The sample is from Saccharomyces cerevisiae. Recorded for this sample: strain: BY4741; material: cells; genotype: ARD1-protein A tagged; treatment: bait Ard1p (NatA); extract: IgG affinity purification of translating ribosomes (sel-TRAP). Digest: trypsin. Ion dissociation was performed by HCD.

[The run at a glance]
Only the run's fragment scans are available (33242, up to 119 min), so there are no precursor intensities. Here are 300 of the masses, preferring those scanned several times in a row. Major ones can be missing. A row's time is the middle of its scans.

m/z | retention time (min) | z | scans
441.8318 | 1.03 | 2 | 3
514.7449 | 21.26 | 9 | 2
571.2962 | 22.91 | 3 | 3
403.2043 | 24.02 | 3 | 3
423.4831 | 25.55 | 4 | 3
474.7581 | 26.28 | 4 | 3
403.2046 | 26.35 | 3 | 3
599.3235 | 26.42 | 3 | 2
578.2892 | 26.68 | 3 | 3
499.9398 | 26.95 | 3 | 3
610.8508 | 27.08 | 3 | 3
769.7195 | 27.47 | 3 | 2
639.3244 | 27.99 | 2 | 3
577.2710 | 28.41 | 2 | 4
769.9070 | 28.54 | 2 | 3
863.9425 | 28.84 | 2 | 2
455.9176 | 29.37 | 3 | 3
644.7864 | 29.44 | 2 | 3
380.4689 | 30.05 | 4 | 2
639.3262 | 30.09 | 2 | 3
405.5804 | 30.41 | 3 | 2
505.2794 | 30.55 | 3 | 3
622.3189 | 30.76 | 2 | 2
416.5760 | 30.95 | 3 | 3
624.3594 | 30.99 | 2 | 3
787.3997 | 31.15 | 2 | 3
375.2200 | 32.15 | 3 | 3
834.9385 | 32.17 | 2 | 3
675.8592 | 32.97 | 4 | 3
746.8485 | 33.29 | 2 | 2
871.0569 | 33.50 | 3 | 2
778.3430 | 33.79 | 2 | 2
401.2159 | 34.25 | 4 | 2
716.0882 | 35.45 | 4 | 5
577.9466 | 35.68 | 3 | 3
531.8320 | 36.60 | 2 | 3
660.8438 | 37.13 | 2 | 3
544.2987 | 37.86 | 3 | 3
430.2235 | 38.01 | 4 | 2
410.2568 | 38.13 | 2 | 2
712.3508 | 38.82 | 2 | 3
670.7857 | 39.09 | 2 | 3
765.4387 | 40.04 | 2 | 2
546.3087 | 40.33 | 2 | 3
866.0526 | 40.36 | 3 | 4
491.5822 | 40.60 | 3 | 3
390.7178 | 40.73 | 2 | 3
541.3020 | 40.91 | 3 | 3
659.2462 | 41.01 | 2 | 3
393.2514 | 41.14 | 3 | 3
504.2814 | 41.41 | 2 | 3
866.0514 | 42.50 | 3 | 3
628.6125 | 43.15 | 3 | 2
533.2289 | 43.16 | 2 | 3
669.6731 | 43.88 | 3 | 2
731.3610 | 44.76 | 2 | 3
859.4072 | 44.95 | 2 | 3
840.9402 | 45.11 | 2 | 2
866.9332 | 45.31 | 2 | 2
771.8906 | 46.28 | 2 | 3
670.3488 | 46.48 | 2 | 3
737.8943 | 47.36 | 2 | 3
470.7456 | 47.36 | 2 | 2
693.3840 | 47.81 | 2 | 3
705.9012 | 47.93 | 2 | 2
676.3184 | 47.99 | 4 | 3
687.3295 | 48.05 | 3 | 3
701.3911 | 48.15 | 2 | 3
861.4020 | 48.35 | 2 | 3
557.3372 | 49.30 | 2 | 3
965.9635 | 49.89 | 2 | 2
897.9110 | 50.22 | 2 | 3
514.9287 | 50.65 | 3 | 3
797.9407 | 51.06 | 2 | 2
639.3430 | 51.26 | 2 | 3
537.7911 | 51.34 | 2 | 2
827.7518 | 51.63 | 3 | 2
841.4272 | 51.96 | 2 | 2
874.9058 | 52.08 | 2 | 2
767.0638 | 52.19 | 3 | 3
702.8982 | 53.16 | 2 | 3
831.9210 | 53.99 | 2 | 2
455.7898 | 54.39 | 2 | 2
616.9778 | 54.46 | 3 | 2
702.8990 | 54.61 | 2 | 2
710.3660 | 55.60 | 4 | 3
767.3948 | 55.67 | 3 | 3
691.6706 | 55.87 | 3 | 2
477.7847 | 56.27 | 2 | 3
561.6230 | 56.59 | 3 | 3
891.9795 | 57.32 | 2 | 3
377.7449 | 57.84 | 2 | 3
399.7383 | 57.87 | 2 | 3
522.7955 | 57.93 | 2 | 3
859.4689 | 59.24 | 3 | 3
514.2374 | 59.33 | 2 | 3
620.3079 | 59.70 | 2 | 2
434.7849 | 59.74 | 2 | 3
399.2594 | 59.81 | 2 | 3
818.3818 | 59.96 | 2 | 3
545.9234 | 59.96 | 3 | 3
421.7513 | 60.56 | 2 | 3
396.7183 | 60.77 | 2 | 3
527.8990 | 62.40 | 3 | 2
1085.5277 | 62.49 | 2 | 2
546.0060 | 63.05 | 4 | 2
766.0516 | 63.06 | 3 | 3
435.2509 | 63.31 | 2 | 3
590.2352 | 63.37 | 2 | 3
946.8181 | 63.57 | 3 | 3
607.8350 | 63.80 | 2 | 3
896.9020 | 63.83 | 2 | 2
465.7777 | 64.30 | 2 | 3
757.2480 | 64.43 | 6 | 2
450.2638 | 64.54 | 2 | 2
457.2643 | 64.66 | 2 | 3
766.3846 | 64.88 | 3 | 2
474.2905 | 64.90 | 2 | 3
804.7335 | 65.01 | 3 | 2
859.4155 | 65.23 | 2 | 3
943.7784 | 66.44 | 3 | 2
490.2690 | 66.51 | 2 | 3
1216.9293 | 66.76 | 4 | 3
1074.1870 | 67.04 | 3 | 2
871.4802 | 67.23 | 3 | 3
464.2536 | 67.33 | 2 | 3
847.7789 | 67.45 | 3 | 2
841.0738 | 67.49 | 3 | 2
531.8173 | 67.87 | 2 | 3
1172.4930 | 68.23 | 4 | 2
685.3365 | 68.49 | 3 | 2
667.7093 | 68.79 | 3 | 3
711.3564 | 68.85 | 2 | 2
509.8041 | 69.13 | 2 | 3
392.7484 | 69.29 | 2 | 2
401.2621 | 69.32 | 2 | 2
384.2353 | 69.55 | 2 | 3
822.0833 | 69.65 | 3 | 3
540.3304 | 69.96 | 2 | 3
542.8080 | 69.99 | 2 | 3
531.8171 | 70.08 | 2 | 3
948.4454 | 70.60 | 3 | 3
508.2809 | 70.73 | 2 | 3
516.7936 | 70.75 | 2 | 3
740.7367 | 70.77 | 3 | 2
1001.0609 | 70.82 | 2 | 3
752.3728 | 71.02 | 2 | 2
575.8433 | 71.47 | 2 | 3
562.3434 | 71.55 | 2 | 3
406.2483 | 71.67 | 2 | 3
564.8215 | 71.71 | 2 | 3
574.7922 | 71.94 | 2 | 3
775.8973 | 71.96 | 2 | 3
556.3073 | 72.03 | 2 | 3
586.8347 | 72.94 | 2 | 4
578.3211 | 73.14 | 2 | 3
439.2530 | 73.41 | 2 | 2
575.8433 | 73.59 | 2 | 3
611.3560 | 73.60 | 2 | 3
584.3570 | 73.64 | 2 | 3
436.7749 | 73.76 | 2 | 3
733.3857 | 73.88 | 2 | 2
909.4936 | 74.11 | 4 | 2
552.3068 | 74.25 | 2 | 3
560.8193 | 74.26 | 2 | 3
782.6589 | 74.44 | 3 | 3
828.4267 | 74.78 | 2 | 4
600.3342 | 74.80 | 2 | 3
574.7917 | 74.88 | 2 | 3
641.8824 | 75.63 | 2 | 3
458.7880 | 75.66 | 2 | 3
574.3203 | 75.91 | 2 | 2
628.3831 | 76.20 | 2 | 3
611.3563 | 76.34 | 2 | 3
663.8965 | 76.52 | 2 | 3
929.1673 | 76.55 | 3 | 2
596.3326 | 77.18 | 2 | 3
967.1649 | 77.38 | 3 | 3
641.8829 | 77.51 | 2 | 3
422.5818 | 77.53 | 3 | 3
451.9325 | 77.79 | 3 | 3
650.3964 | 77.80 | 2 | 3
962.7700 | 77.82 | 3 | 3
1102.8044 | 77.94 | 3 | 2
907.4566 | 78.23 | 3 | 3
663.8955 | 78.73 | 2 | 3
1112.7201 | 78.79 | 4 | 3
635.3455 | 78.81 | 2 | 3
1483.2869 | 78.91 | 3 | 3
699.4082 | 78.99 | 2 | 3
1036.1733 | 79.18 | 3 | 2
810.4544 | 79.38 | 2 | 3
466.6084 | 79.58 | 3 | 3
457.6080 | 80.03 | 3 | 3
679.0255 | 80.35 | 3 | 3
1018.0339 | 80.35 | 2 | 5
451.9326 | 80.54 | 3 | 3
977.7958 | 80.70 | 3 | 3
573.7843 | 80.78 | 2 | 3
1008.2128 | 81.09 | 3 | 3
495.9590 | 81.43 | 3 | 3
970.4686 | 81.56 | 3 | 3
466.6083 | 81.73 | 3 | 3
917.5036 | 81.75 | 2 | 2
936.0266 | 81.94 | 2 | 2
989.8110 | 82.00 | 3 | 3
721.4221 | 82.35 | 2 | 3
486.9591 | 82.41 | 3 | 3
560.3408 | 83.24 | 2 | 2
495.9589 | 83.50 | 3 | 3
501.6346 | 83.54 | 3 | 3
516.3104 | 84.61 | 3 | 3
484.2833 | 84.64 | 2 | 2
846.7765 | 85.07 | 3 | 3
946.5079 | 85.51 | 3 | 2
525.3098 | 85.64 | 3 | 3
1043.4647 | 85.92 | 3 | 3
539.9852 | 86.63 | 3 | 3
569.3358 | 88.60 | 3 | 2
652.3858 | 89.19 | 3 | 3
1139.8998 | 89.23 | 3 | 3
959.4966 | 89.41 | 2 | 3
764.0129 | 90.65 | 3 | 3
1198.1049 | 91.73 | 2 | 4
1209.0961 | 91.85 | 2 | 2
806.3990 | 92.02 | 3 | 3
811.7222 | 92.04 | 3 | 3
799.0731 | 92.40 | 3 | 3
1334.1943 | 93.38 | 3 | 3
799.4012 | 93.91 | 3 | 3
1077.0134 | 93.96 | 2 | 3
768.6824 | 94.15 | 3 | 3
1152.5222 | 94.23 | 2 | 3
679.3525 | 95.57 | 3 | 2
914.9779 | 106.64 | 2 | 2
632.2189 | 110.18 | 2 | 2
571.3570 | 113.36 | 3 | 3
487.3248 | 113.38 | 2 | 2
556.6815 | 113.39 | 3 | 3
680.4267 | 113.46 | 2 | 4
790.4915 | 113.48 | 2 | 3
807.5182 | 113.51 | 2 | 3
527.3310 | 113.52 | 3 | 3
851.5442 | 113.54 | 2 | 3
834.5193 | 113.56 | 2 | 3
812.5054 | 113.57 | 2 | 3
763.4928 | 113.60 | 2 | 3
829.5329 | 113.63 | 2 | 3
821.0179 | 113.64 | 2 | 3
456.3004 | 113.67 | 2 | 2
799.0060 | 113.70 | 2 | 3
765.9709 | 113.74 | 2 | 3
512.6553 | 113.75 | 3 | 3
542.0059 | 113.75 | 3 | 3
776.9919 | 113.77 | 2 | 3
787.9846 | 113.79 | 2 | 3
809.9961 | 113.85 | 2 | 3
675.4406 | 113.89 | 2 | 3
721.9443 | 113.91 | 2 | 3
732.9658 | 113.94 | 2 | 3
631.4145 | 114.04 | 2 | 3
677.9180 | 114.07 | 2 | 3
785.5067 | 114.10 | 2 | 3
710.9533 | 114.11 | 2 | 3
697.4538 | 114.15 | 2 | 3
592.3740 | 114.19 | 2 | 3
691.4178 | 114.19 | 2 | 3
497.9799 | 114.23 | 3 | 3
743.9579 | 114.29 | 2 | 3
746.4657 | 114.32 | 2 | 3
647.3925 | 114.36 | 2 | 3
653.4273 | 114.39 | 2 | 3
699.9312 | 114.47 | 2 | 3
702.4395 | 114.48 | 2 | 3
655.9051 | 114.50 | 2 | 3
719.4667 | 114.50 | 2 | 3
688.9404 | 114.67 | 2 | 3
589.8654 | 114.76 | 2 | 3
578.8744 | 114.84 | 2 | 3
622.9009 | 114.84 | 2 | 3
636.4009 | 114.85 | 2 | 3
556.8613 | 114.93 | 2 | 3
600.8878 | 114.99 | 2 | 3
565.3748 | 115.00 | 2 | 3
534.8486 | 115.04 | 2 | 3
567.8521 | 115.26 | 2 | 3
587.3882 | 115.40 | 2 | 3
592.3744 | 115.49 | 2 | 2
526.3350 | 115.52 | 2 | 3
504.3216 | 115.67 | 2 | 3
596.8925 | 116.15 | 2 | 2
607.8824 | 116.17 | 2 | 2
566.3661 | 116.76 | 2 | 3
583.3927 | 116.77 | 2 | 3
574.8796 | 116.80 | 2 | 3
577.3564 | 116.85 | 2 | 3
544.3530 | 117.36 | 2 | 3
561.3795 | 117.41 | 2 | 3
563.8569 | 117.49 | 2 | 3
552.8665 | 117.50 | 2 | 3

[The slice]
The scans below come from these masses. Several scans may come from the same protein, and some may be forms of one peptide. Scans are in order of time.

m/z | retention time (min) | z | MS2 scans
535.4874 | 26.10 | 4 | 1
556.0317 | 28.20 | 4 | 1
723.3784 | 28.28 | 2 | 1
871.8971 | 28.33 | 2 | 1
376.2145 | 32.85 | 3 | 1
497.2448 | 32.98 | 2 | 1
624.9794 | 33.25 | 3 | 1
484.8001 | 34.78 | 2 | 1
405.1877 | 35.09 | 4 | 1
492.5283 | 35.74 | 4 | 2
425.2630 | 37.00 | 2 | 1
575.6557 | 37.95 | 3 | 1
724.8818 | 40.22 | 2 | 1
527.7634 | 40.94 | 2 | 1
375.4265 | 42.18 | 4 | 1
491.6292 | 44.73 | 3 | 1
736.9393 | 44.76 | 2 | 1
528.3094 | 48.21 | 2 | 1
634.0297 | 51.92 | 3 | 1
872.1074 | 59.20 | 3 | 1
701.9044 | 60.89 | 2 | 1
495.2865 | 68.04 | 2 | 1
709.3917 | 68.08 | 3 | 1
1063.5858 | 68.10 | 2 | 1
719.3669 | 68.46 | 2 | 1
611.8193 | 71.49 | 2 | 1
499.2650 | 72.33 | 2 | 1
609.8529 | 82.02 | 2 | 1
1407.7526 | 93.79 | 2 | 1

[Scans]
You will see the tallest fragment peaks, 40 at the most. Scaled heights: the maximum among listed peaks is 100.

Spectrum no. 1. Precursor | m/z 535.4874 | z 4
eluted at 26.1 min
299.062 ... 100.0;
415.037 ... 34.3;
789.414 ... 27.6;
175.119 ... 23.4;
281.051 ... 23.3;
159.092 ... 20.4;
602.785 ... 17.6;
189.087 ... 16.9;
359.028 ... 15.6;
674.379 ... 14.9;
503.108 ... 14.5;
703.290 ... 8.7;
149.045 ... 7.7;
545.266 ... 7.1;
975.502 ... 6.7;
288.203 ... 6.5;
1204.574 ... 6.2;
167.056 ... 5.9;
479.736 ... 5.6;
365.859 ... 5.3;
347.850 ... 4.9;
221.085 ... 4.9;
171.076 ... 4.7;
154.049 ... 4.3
Interpretation: SEKENDTMDNWDEEKLR
Assignment confidence: confident, 99%
Also possible: none in contention
Interpreted peaks: 159.092 is Imm-W | 175.119 is y1 | 189.087 is a2 | 288.203 is y2 | 479.736 is y7-17^2 | 545.266 is y8^2 | 602.785 is y9^2 | 674.379 is y5 | 703.290 is b6 | 789.414 is y6 | 975.502 is y7 | 1204.574 is y9

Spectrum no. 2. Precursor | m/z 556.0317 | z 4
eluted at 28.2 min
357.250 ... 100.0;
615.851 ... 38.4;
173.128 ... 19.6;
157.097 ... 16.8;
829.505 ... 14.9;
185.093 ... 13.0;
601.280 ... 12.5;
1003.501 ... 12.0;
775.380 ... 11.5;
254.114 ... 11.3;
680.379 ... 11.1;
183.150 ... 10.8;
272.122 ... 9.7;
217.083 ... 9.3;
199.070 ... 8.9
Interpretation: SPSIDTSSSESNSLHHVVPIK
Assignment confidence: fairly confident, 90%
Also possible: none in contention
Interpreted peaks: 157.097 is a2 | 185.093 is b2 | 199.070 is int. DT-18 | 217.083 is int. DT | 254.114 is b3-18 | 272.122 is b3 | 357.250 is y3 | 601.280 is b6 | 615.851 is y11^2 | 680.379 is y12^2 | 829.505 is y7

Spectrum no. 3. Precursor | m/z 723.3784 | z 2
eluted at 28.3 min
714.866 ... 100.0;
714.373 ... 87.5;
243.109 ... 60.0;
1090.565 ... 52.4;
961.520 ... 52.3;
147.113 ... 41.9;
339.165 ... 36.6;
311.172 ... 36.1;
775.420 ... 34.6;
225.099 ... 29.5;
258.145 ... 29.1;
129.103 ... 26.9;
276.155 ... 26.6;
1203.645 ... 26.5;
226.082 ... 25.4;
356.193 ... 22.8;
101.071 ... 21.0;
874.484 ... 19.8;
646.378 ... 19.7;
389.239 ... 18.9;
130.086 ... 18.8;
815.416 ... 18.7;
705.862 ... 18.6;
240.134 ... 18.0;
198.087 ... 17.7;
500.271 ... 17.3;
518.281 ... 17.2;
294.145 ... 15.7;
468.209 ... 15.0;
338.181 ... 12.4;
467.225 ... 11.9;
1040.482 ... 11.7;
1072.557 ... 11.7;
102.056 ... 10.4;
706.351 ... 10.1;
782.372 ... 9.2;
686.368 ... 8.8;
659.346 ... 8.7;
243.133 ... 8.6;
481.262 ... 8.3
Interpretation: QNIESVEKEIEK
Assignment confidence: confident, 99%
Also possible: none in contention
Interpreted peaks: 101.071 is a1 | 102.056 is Imm-E | 129.103 is y1-18 | 130.086 is y1-17 | 147.113 is y1 | 225.099 is b2-18 | 226.082 is b2-17 | 243.109 is b2 | 243.133 is int. IE | 258.145 is y2-18 | 276.155 is y2 | 338.181 is b3-18 | 339.165 is b3-17 | 356.193 is b3 | 389.239 is y3 | 467.225 is b4-18 | 468.209 is b4-17 | 481.262 is y8^2 | 500.271 is y4-18 | 518.281 is y4 | 646.378 is y5 | 659.346 is y11^2 | 714.373 is p-18^2 | 714.866 is p-17^2 | 775.420 is y6 | 782.372 is b7-18 | 874.484 is y7 | 961.520 is y8 | 1040.482 is b9-17 | 1072.557 is y9-18 | 1090.565 is y9 | 1203.645 is y10

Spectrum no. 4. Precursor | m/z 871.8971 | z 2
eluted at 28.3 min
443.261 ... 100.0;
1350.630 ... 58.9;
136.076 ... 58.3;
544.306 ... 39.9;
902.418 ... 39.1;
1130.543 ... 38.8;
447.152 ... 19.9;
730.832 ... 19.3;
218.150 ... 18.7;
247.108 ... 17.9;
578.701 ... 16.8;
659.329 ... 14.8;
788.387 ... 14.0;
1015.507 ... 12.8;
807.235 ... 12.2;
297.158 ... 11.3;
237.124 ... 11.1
Interpretation: YTQGYDLNEDTPQAK
Assignment confidence: confident, 99%
Also possible: none in contention
Interpreted peaks: 136.076 is Imm-Y | 218.150 is y2 | 237.124 is a2 | 247.108 is b2-18 | 297.158 is int. PQA | 443.261 is y4 | 544.306 is y5 | 659.329 is y6 | 730.832 is y13-18^2 | 788.387 is y7 | 902.418 is y8 | 1015.507 is y9 | 1130.543 is y10 | 1350.630 is y12

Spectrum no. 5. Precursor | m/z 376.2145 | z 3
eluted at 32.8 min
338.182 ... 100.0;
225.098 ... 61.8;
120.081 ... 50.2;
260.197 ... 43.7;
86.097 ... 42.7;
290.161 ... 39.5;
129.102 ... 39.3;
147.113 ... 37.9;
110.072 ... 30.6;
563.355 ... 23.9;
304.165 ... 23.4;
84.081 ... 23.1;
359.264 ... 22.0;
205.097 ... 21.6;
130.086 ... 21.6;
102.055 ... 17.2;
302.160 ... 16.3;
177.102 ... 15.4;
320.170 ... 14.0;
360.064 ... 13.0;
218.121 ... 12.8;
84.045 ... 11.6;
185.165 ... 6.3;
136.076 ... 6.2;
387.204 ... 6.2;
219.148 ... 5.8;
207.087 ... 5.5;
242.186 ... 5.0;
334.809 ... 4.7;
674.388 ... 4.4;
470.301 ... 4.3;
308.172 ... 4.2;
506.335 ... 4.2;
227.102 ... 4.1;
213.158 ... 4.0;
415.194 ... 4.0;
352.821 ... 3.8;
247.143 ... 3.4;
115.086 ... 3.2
Interpretation: HSLPEGFVLK
Assignment confidence: confident, 99%
Also possible: none in contention
Interpreted peaks: 84.045 is Imm-E-18 | 84.081 is Imm-K-17 | 86.097 is Imm-L/I | 102.055 is Imm-E | 110.072 is Imm-H | 120.081 is Imm-F | 129.102 is y1-18 | 130.086 is y1-17 | 147.113 is y1 | 177.102 is int. GF-28 | 185.165 is int. VL-28 | 205.097 is int. GF | 207.087 is b2-18 | 213.158 is int. VL | 218.121 is b4^2 | 219.148 is int. FV-28 | 225.098 is b2 | 227.102 is int. PE | 242.186 is y2-18 | 247.143 is int. FV | 260.197 is y2 | 304.165 is int. GFV | 320.170 is b3-18 | 338.182 is b3 | 359.264 is y3 | 506.335 is y4 | 563.355 is y5 | 674.388 is y6-18

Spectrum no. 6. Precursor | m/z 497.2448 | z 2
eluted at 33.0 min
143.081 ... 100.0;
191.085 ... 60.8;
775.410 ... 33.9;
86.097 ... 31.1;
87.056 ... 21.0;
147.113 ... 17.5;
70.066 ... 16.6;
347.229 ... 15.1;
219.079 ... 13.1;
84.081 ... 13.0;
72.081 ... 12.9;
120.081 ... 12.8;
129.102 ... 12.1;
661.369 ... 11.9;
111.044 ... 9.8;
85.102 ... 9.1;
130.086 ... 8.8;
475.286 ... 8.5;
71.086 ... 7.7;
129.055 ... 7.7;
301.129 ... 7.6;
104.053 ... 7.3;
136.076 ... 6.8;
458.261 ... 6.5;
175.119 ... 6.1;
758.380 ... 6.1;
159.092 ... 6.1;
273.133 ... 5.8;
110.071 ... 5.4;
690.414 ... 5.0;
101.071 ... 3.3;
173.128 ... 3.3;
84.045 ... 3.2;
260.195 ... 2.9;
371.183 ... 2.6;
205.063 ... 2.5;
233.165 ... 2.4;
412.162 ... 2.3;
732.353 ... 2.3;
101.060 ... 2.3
Interpretation: SMNWQSLK
Assignment confidence: confident, 99%
Also possible: none in contention
Interpreted peaks: 84.045 is Imm-Q-17 | 84.081 is Imm-K-17 | 86.097 is Imm-L/I | 87.056 is Imm-N | 101.071 is Imm-Q | 104.053 is Imm-M | 129.102 is y1-18 | 130.086 is y1-17 | 147.113 is y1 | 159.092 is Imm-W | 191.085 is a2 | 219.079 is b2 | 260.195 is y2 | 273.133 is int. NW-28 | 301.129 is int. NW | 347.229 is y3 | 458.261 is y4-17 | 475.286 is y4 | 661.369 is y5 | 758.380 is y6-17 | 775.410 is y6

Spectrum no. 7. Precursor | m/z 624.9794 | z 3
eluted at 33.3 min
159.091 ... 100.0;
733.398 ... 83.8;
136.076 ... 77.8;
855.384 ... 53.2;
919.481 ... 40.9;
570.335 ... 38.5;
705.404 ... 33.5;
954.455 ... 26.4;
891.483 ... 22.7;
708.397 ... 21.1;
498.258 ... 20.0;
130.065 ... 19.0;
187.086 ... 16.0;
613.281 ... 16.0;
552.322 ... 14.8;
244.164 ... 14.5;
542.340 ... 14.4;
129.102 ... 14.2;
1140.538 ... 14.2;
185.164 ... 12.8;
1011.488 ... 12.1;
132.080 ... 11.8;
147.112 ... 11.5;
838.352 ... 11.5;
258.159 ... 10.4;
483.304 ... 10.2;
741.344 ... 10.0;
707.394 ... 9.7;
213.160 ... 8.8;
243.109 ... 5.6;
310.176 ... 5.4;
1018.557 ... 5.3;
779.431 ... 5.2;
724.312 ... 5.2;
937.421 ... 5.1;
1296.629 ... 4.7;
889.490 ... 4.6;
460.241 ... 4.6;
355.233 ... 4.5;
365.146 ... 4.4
Interpretation: RVLNSYWVNQDSTYK
Assignment confidence: confident, 99%
Also possible: none in contention
Interpreted peaks: 129.102 is y1-18 | 136.076 is Imm-Y | 147.112 is y1 | 159.091 is Imm-W | 185.164 is int. VL-28 | 213.160 is int. VL | 243.109 is int. NQ | 310.176 is y2 | 365.146 is int. NSY | 460.241 is b7^2 | 483.304 is b4 | 498.258 is y4 | 542.340 is a5 | 552.322 is b5-18 | 570.335 is b5 | 613.281 is y5 | 705.404 is a6 | 724.312 is y6-17 | 733.398 is b6 | 741.344 is y6 | 838.352 is y7-17 | 855.384 is y7 | 891.483 is a7 | 919.481 is b7 | 937.421 is y8-17 | 954.455 is y8 | 1018.557 is b8 | 1140.538 is y9

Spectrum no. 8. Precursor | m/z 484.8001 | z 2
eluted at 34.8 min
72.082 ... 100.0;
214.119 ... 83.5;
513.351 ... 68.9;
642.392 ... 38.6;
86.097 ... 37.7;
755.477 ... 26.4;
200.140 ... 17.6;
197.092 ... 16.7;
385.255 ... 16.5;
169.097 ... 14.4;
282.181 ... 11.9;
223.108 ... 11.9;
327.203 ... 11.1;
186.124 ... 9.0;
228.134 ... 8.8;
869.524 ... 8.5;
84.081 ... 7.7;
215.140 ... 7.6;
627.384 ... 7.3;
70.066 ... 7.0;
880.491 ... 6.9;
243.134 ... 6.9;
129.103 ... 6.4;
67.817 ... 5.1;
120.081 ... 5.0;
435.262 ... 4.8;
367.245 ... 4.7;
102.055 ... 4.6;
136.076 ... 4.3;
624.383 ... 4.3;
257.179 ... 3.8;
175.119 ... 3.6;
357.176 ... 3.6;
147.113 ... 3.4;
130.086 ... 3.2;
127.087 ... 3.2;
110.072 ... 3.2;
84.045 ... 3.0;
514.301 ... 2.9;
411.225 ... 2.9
Interpretation: VNIEPIRK
Assignment confidence: confident, 99%
Also possible: none in contention
Interpreted peaks: 70.066 is Imm-P | 72.082 is Imm-V | 84.045 is Imm-E-18 | 84.081 is Imm-K-17 | 86.097 is Imm-L/I | 102.055 is Imm-E | 129.103 is y1-18 | 130.086 is y1-17 | 147.113 is y1 | 186.124 is a2 | 197.092 is b2-17 | 200.140 is int. NI-28 | 214.119 is b2 | 215.140 is int. IE-28 | 228.134 is int. NI | 243.134 is int. IE | 257.179 is y4^2 | 327.203 is b3 | 357.176 is int. NIE | 367.245 is int. PIR | 435.262 is y7^2 | 513.351 is y4 | 624.383 is y5-18 | 642.392 is y5 | 755.477 is y6 | 869.524 is y7

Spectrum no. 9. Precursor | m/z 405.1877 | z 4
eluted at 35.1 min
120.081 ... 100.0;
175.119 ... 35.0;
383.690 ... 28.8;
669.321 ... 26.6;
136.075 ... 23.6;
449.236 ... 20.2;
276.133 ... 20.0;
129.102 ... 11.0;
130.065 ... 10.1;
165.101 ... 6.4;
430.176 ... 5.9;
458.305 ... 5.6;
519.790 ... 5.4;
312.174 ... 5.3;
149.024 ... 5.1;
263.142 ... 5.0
Interpretation: FQWENFPGYHHR
Assignment confidence: confident, 99%
Also possible: none in contention
Interpreted peaks: 120.081 is Imm-F | 136.075 is Imm-Y | 175.119 is y1 | 276.133 is b2 | 312.174 is y2 | 383.690 is y6^2 | 449.236 is y3 | 669.321 is y5

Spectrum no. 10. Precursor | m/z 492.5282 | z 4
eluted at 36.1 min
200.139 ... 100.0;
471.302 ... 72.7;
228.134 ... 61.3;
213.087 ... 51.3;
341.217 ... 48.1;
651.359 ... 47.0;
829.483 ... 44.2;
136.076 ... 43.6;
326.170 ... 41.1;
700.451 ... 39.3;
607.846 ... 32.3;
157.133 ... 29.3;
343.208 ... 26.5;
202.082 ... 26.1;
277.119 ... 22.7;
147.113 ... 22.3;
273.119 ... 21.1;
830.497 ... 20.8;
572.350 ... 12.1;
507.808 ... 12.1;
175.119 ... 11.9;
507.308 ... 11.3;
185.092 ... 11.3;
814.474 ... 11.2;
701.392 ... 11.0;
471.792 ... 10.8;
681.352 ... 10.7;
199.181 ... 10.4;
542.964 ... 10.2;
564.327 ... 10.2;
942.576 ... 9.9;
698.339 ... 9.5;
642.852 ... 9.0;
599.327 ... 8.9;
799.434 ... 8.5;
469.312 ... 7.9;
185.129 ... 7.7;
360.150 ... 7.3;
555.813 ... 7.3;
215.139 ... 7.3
Interpretation: NILPDLSSNALETKPARK
Assignment confidence: confident, 99%
Also possible: none in contention
Interpreted peaks: 147.113 is y1 | 157.133 is int. AL-28 | 185.092 is int. PD-28 | 185.129 is int. AL | 200.139 is a2 | 202.082 is int. SN | 213.087 is int. PD | 228.134 is b2 | 273.119 is int. SNA | 326.170 is int. LPD | 341.217 is b3 | 360.150 is int. SSNA | 471.302 is y4 | 471.792 is y8^2 | 507.308 is y9^2 | 507.808 is y9^2 iso1 | 542.964 is y15^3 | 555.813 is y10-17^2 | 564.327 is y10^2 | 599.327 is y11-17^2 | 607.846 is y11^2 | 642.852 is y12-17^2 | 651.359 is y12^2 | 700.451 is y6 | 829.483 is y7 | 942.576 is y8

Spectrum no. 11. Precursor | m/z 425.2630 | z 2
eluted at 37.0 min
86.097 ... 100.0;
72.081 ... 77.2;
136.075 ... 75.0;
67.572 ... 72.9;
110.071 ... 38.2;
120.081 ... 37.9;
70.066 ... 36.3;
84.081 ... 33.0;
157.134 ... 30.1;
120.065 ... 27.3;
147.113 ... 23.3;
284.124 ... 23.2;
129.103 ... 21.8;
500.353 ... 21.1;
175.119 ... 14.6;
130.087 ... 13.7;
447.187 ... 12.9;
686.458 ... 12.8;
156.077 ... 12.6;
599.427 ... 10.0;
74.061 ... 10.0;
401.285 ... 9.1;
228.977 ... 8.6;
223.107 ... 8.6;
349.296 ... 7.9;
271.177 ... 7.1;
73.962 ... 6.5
Interpretation: YSVVILR
Assignment confidence: fairly confident, 90%
Also possible: none in contention
Interpreted peaks: 72.081 is Imm-V | 86.097 is Imm-L/I | 136.075 is Imm-Y | 175.119 is y1 | 223.107 is a2 | 271.177 is y2-17 | 401.285 is y3 | 500.353 is y4 | 599.427 is y5 | 686.458 is y6

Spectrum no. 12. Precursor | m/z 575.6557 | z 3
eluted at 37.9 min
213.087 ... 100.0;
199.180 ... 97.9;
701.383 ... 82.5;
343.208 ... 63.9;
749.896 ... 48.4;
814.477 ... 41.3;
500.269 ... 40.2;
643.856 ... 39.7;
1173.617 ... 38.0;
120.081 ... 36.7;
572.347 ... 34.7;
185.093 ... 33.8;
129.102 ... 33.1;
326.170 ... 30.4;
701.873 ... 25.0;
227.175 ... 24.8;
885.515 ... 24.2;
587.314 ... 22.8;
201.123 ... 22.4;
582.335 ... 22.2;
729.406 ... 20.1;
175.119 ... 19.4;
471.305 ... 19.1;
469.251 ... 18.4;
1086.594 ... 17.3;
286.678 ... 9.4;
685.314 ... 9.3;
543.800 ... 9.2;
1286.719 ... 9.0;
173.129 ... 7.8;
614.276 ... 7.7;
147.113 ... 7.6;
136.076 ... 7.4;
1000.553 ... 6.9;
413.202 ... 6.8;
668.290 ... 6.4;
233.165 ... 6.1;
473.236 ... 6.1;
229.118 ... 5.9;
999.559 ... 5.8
Interpretation: ILPDLSSNALETKPAR
Assignment confidence: confident, 99%
Also possible: none in contention
Interpreted peaks: 173.129 is int. LS-28 | 175.119 is y1 | 185.093 is int. PD-28 | 199.180 is a2 | 201.123 is int. LS | 213.087 is int. PD | 227.175 is b2 | 229.118 is int. DL | 286.678 is y5^2 | 326.170 is int. LPD | 343.208 is y3 | 413.202 is int. PDLS | 471.305 is y4 | 500.269 is y14^3 | 543.800 is y10^2 | 572.347 is y5 | 587.314 is y11^2 | 614.276 is int. PDLSSN | 643.856 is y12^2 | 749.896 is y14^2 | 814.477 is y7 | 885.515 is y8 | 999.559 is y9 | 1000.553 is y9 iso1 | 1086.594 is y10 | 1173.617 is y11 | 1286.719 is y12

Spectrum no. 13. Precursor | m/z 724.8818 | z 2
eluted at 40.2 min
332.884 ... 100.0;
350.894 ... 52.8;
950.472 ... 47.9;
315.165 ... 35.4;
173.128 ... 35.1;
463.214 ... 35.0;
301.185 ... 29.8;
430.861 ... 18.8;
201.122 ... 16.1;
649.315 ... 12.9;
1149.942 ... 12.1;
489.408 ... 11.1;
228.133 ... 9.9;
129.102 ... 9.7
Interpretation: SLNALSTISVSNDK
Assignment confidence: fairly confident, 90%
Also possible: none in contention
Interpreted peaks: 129.102 is y1-18 | 173.128 is a2 | 201.122 is b2 | 228.133 is int. LN | 315.165 is b3 | 463.214 is y4 | 649.315 is y6 | 950.472 is y9

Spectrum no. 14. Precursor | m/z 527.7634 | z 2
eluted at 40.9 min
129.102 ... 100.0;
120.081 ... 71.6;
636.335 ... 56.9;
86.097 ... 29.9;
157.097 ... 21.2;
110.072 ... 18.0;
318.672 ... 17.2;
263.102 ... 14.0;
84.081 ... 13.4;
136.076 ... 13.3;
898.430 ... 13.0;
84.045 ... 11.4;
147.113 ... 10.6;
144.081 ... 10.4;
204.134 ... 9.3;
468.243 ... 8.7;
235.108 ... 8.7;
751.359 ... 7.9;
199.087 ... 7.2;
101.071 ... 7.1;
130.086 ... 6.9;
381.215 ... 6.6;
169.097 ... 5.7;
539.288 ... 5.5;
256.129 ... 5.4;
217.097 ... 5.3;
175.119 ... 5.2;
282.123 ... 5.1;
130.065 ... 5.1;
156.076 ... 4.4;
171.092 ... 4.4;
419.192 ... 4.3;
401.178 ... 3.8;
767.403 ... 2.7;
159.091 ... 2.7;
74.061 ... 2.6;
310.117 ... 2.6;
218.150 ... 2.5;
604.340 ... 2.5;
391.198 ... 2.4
Interpretation: GVFDPASYAK
Assignment confidence: confident, 99%
Also possible: none in contention
Interpreted peaks: 84.081 is Imm-K-17 | 120.081 is Imm-F | 129.102 is a2 | 130.086 is y1-17 | 136.076 is Imm-Y | 147.113 is y1 | 157.097 is b2 | 169.097 is int. PA | 218.150 is y2 | 235.108 is int. YA | 256.129 is int. PAS | 263.102 is int. FD | 318.672 is y6^2 | 381.215 is y3 | 391.198 is a4 | 401.178 is b4-18 | 419.192 is b4 | 468.243 is y4 | 539.288 is y5 | 636.335 is y6 | 751.359 is y7 | 898.430 is y8

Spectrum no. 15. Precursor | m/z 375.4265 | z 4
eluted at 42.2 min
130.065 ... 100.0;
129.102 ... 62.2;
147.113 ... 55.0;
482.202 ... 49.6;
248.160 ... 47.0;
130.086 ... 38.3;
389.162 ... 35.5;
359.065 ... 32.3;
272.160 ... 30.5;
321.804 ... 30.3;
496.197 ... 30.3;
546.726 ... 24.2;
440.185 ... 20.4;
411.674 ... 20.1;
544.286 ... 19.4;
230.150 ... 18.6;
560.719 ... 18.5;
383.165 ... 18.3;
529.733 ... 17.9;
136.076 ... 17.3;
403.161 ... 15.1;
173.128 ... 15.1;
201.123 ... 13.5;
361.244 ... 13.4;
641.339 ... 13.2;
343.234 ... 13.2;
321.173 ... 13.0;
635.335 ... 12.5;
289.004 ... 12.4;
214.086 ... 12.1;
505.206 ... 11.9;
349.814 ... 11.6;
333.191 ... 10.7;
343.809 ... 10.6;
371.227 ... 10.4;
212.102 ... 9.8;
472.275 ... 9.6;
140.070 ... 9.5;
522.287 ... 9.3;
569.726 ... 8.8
Interpretation: no confident match

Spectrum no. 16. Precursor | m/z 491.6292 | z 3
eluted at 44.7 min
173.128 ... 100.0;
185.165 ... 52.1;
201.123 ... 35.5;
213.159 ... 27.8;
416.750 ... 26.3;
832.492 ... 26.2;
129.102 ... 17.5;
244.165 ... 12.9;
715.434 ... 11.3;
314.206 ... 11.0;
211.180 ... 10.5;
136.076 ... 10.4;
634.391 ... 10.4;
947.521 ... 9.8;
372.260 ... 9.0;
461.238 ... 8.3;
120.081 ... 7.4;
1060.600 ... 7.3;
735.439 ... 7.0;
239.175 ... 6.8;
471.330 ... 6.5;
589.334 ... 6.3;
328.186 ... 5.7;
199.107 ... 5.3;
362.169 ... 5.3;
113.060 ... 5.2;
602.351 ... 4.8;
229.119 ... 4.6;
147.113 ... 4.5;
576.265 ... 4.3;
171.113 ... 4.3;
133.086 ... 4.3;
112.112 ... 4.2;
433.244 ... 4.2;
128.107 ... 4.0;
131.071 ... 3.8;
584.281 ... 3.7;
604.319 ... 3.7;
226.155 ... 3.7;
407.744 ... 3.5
Interpretation: SLLVLDPTYVKPK
Assignment confidence: confident, 99%
Also possible: none in contention
Interpreted peaks: 129.102 is y1-18 | 136.076 is Imm-Y | 147.113 is y1 | 171.113 is int. PT-28 | 173.128 is a2 | 185.165 is int. LV-28 | 199.107 is int. PT | 201.123 is b2 | 213.159 is int. LV | 226.155 is y2-18 | 229.119 is int. LD | 244.165 is y2 | 314.206 is b3 | 328.186 is int. VLD | 362.169 is int. PTY | 372.260 is y3 | 407.744 is y7-18^2 | 416.750 is y7^2 | 461.238 is int. PTYV | 471.330 is y4 | 589.334 is int. PTYVK | 634.391 is y5 | 735.439 is y6 | 832.492 is y7 | 947.521 is y8 | 1060.600 is y9

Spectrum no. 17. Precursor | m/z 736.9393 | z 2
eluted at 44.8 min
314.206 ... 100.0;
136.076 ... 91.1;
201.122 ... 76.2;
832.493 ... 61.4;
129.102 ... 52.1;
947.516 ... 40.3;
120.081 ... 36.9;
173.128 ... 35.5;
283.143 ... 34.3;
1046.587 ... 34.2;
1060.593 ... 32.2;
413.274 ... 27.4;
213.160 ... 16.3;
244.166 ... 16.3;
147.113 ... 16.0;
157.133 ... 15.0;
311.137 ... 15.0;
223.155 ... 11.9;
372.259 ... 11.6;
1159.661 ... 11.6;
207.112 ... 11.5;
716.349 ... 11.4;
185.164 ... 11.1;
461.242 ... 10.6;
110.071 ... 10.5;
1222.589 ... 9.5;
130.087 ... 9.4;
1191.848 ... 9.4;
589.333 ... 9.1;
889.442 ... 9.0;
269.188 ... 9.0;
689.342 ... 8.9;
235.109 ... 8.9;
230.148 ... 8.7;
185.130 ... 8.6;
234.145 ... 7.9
Same neutral mass as scan 16, at another charge and at about the same time. The peaks in common include scan 16's b2, b3, y1, y2, y3, y7, y8 and y9.
Interpretation: SLLVLDPTYVKPK
Assignment confidence: confident, 99%
Also possible: none in contention
Interpreted peaks: 129.102 is y1-18 | 130.087 is y1-17 | 136.076 is Imm-Y | 147.113 is y1 | 173.128 is a2 | 185.164 is int. LV-28 | 201.122 is b2 | 213.160 is int. LV | 244.166 is y2 | 314.206 is b3 | 372.259 is y3 | 413.274 is b4 | 589.333 is int. PTYVK | 832.493 is y7 | 947.516 is y8 | 1060.593 is y9 | 1159.661 is y10

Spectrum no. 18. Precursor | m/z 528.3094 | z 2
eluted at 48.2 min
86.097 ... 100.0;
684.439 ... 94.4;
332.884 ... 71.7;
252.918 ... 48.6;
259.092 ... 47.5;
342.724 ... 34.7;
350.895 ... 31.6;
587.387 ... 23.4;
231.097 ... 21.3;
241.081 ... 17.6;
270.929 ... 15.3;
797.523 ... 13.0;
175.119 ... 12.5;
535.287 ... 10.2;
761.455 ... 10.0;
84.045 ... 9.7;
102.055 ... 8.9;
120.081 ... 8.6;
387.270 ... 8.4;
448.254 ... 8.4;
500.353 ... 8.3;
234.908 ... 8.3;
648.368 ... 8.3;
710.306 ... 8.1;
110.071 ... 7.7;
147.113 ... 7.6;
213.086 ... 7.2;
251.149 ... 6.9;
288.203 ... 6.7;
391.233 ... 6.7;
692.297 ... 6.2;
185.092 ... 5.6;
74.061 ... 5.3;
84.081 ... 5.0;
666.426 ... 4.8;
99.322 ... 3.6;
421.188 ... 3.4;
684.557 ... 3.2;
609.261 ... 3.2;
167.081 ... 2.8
Interpretation: EELPSLVLR
Assignment confidence: confident, 99%
Also possible: none in contention
Interpreted peaks: 84.045 is Imm-E-18 | 86.097 is Imm-L/I | 102.055 is a1 | 167.081 is int. PS-18 | 175.119 is y1 | 185.092 is int. PS | 231.097 is a2 | 241.081 is b2-18 | 259.092 is b2 | 288.203 is y2 | 342.724 is y6^2 | 387.270 is y3 | 500.353 is y4 | 587.387 is y5 | 666.426 is y6-18 | 684.439 is y6 | 797.523 is y7

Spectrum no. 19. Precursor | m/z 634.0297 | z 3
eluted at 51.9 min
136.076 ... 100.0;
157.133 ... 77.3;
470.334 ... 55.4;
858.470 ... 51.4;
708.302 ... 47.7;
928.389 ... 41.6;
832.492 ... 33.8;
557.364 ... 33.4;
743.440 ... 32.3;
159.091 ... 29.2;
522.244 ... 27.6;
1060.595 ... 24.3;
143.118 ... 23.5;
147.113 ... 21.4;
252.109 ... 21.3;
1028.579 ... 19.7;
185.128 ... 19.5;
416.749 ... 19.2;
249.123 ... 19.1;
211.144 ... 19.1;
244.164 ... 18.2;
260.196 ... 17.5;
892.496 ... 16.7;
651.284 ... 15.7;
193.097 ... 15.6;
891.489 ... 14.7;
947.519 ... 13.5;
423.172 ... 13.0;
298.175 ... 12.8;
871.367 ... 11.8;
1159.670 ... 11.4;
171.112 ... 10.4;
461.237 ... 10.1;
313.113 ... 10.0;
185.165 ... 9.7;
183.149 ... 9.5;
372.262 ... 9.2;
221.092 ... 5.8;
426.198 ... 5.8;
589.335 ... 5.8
Relative to scan 16, this peptide measures about 427.20 Da heavier. Recurring here: that scan's y1, y2, y3, y7, y7^2, y8 and y9.
Interpretation: AIENSLLVLDPTYVKPK
Assignment confidence: confident, 99%
Also possible: none in contention
Interpreted peaks: 136.076 is Imm-Y | 147.113 is y1 | 157.133 is a2 | 185.128 is b2 | 244.164 is y2 | 372.262 is y3 | 416.749 is y7^2 | 461.237 is int. PTYV | 589.335 is int. PTYVK | 832.492 is y7 | 947.519 is y8 | 1060.595 is y9 | 1159.670 is y10

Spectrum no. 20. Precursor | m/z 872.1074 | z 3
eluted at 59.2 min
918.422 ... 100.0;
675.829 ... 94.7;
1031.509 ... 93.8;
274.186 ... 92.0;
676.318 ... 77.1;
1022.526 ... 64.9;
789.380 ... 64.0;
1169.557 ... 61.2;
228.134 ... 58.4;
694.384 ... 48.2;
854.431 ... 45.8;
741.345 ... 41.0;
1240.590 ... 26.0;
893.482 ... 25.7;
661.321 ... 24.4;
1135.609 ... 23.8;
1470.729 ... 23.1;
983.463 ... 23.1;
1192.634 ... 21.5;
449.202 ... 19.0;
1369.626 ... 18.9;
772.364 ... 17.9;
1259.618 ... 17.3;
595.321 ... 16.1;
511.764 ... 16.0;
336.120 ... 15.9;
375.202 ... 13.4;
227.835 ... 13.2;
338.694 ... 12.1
Interpretation: TTAAHLVAQELGYDILEQNASDVR
Assignment confidence: confident, 99%
Also possible: none in contention
Interpreted peaks: 274.186 is y2 | 336.120 is int. GYD | 338.694 is b7-18^2 | 449.202 is int. LGYD | 511.764 is b10^2 | 595.321 is b6 | 661.321 is y6 | 694.384 is b7 | 772.364 is y7-17 | 789.380 is y7 | 893.482 is b9 | 918.422 is y8 | 1022.526 is b10 | 1031.509 is y9 | 1135.609 is b11 | 1192.634 is b12 | 1259.618 is y11 | 1470.729 is b14

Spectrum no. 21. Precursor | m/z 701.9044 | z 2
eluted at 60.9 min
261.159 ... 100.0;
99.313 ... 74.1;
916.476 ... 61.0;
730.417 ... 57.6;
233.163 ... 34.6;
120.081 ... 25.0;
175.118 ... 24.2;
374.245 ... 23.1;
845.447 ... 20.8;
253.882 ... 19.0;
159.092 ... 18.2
Interpretation: FIIIADGLINGTR
Assignment confidence: confident, 99%
Also possible: none in contention
Interpreted peaks: 120.081 is Imm-F | 175.118 is y1 | 233.163 is a2 | 261.159 is b2 | 374.245 is b3 | 730.417 is b7 | 845.447 is y8 | 916.476 is y9

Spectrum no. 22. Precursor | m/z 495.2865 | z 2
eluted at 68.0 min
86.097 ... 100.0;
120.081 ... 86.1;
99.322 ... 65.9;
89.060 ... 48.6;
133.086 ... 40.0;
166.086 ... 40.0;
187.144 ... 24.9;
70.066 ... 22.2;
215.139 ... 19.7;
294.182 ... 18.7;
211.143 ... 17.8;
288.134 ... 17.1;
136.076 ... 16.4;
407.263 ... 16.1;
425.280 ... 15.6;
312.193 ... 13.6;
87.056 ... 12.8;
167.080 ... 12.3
Interpretation: LTPITIANF
Assignment confidence: confident, 98%
Also possible: none in contention
Interpreted peaks: 70.066 is Imm-P | 86.097 is Imm-L/I | 87.056 is Imm-N | 120.081 is Imm-F | 166.086 is y1 | 187.144 is a2 | 211.143 is int. PI | 215.139 is b2 | 294.182 is b3-18 | 312.193 is b3 | 407.263 is b4-18 | 425.280 is b4

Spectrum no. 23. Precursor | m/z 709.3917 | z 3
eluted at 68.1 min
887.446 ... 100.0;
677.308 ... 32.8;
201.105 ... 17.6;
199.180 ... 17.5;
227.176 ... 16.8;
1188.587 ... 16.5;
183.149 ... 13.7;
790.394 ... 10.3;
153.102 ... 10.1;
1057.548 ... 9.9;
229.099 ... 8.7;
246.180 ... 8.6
Interpretation: LIATLAELDVTVPINSDDVK
Assignment confidence: fairly confident, 90%
Also possible: none in contention
Interpreted peaks: 199.180 is a2 | 227.176 is b2 | 246.180 is y2 | 677.308 is y6 | 790.394 is y7 | 887.446 is y8

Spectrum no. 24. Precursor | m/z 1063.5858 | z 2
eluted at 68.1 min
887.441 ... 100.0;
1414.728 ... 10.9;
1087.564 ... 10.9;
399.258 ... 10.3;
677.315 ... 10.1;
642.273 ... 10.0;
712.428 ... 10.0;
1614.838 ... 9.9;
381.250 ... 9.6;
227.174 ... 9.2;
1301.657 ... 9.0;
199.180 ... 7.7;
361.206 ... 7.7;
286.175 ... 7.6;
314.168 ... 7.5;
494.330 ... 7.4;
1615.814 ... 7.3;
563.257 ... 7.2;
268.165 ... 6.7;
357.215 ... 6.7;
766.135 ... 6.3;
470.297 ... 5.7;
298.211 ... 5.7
Same neutral mass as scan 23, in a different charge state and at about the same time. Shared peaks include scan 23's b2, y6 and y8.
Interpretation: LIATLAELDVTVPINSDDVK
Assignment confidence: confident, 99%
Also possible: none in contention
Interpreted peaks: 199.180 is a2 | 227.174 is b2 | 268.165 is int. IAT-18 | 286.175 is int. IAT | 298.211 is b3 | 314.168 is int. LAE | 357.215 is int. ATLA | 361.206 is y3 | 381.250 is b4-18 | 399.258 is b4 | 494.330 is b5-18 | 563.257 is y5 | 642.273 is int. PINSDD | 677.315 is y6 | 712.428 is b7 | 887.441 is y8 | 1087.564 is y10 | 1301.657 is y12 | 1414.728 is y13 | 1614.838 is y15

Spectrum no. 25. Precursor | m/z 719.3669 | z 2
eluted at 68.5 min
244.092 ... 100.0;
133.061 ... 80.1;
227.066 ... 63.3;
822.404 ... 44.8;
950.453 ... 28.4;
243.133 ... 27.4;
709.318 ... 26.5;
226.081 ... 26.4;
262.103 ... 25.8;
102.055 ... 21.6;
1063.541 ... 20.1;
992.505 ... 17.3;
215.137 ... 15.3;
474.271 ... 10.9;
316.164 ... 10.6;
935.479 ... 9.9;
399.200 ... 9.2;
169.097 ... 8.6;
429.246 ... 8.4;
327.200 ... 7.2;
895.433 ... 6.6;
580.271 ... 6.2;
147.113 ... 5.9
Interpretation: IPAFTYEIGAIEN
Assignment confidence: confident, 99%
Also possible: none in contention
Interpreted peaks: 102.055 is Imm-E | 133.061 is y1 | 169.097 is int. PA | 215.137 is int. EI-28 | 243.133 is int. EI | 244.092 is y2-18 | 262.103 is y2 | 316.164 is int. PAF | 429.246 is b4 | 580.271 is int. PAFTY | 709.318 is int. PAFTYE | 822.404 is b7 | 935.479 is b8 | 992.505 is b9 | 1063.541 is b10

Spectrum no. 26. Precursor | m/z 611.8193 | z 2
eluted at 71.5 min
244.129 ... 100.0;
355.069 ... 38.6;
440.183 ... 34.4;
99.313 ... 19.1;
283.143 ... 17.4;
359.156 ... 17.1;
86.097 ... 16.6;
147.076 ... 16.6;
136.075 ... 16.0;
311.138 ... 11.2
Interpretation: YFEVILVDPQ
Assignment confidence: confident, 99%
Also possible: none in contention
Interpreted peaks: 86.097 is Imm-L/I | 136.075 is Imm-Y | 147.076 is y1 | 244.129 is y2 | 283.143 is a2 | 311.138 is b2 | 359.156 is y3 | 440.183 is b3

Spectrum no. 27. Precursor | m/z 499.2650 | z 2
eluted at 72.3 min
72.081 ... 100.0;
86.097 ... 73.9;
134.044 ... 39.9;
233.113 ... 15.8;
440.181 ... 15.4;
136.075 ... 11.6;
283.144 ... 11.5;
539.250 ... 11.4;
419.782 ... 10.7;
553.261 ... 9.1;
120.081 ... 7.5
Interpretation: YFEVILVD
Assignment confidence: confident, 99%
Also possible: none in contention
Interpreted peaks: 72.081 is Imm-V | 86.097 is Imm-L/I | 120.081 is Imm-F | 134.044 is y1 | 136.075 is Imm-Y | 233.113 is y2 | 283.144 is a2 | 440.181 is b3 | 539.250 is b4

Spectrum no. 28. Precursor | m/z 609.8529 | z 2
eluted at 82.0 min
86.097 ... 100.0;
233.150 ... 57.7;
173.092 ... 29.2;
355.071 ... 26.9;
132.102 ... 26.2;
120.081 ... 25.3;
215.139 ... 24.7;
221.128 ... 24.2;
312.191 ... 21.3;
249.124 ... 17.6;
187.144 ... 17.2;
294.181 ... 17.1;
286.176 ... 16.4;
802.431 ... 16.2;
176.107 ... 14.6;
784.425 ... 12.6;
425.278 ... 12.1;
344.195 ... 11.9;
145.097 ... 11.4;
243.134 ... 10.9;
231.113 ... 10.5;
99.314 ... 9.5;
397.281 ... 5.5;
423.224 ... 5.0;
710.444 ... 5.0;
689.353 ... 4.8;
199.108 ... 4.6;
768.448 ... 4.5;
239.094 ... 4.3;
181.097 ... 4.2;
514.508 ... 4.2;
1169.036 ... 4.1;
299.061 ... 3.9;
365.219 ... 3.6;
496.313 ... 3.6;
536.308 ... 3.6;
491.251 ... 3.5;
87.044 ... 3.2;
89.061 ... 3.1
Interpretation: FTLEPTLIATL
Assignment confidence: confident, 99%
Also possible: none in contention
Interpreted peaks: 86.097 is Imm-L/I | 120.081 is Imm-F | 132.102 is y1 | 145.097 is int. AT-28 | 173.092 is int. AT | 181.097 is int. PT-18 | 199.108 is int. PT | 215.139 is y2-18 | 221.128 is a2 | 231.113 is b2-18 | 233.150 is y2 | 243.134 is int. LE | 249.124 is b2 | 286.176 is y3-18 | 294.181 is int. PTL-18 | 312.191 is int. PTL | 344.195 is b3-18 | 425.278 is int. PTLI | 491.251 is b4 | 496.313 is int. PTLIA | 689.353 is b6 | 710.444 is y7-18 | 784.425 is b7-18 | 802.431 is b7

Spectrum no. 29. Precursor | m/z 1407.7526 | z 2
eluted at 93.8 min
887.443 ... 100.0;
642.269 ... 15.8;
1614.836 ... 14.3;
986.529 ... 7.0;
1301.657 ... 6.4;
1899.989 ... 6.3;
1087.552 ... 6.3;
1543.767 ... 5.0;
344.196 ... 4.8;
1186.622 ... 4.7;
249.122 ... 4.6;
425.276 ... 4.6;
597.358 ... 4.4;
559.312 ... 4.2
Compared with scan 24, this peptide measures about 688.33 Da heavier. Recurring here: scan 24's y8, y10, y12 and y15.
Interpretation: FTLEPTLIATLAELDVTVPINSDDVK
Assignment confidence: fairly confident, 90%
Also possible: none in contention
Interpreted peaks: 249.122 is b2 | 344.196 is b3-18 | 425.276 is int. PTLI | 597.358 is int. PTLIAT | 642.269 is int. PINSDD | 887.443 is y8 | 986.529 is y9 | 1087.552 is y10 | 1186.622 is y11 | 1301.657 is y12 | 1543.767 is y14 | 1614.836 is y15 | 1899.989 is y18

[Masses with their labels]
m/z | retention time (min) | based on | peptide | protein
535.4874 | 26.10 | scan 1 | SEKENDTMDNWDEEKLR | TMA46
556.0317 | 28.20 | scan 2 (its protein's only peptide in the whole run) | SPSIDTSSSESNSLHHVVPIK | TY1B-ER2 (or a close relative) (rests on one peptide)
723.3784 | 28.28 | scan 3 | QNIESVEKEIEK | BFR1
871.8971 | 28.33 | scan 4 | YTQGYDLNEDTPQAK | BMT5
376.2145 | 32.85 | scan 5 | HSLPEGFVLK | TMA46
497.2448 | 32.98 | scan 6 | SMNWQSLK | GBP2
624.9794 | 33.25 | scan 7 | RVLNSYWVNQDSTYK | RPL15A (or a close relative)
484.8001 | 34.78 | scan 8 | VNIEPIRK | BFR1
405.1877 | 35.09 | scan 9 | FQWENFPGYHHR | BMT5
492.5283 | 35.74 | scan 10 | NILPDLSSNALETKPARK | BFR1
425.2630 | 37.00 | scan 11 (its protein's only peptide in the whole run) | YSVVILR | OGG1 (rests on one peptide)
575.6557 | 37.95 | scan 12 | ILPDLSSNALETKPAR | BFR1
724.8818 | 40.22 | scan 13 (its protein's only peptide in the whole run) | SLNALSTISVSNDK | VPS15 (rests on one peptide)
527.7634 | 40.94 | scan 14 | GVFDPASYAK | RPL22A
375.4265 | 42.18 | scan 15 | unknown | -
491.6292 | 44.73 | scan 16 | SLLVLDPTYVKPK | BFR1
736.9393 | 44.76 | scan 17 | SLLVLDPTYVKPK | BFR1
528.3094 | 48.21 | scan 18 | EELPSLVLR | URA2
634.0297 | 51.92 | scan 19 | AIENSLLVLDPTYVKPK | BFR1
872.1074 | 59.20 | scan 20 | TTAAHLVAQELGYDILEQNASDVR | RFC1
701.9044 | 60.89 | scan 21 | FIIIADGLINGTR | VPS33
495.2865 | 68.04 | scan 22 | LTPITIANF | TMA46
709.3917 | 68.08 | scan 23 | LIATLAELDVTVPINSDDVK | BFR1
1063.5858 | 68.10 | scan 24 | LIATLAELDVTVPINSDDVK | BFR1
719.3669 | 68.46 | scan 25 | IPAFTYEIGAIEN | BFR1
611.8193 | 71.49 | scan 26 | YFEVILVDPQ | RPL15A (or a close relative)
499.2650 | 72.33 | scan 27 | YFEVILVD | RPL15A (or a close relative)
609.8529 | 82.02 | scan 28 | FTLEPTLIATL | BFR1
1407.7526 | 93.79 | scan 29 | FTLEPTLIATLAELDVTVPINSDDVK | BFR1

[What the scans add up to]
- Scans 1, 5 and 22: 3 peptides of Translation machinery-associated protein 46 (TMA46, Q12000). These scans cover residues 130-146, 193-202 and 238-246 of its 345 residues.
- Scans 3, 8, 10, 12, 16, 17, 19, 23, 24, 25, 28 and 29: 10 peptides of Nuclear segregation protein BFR1 (BFR1, P38934). These scans cover residues 151-158, 282-307, 309-326, 378-403 and 426-437 of its 470 residues.
- Scans 4 and 9: 2 peptides of 25S rRNA (uridine(2634)-N(3))-methyltransferase (BMT5, P40493). These scans cover residues 224-238 and 280-291 of its 336 residues.
- Scans 7, 26 and 27: 3 peptides of Large ribosomal subunit protein eL15A (RPL15A, P05748). These scans cover residues 114-138 of its 204 residues. Each could also come from a close relative.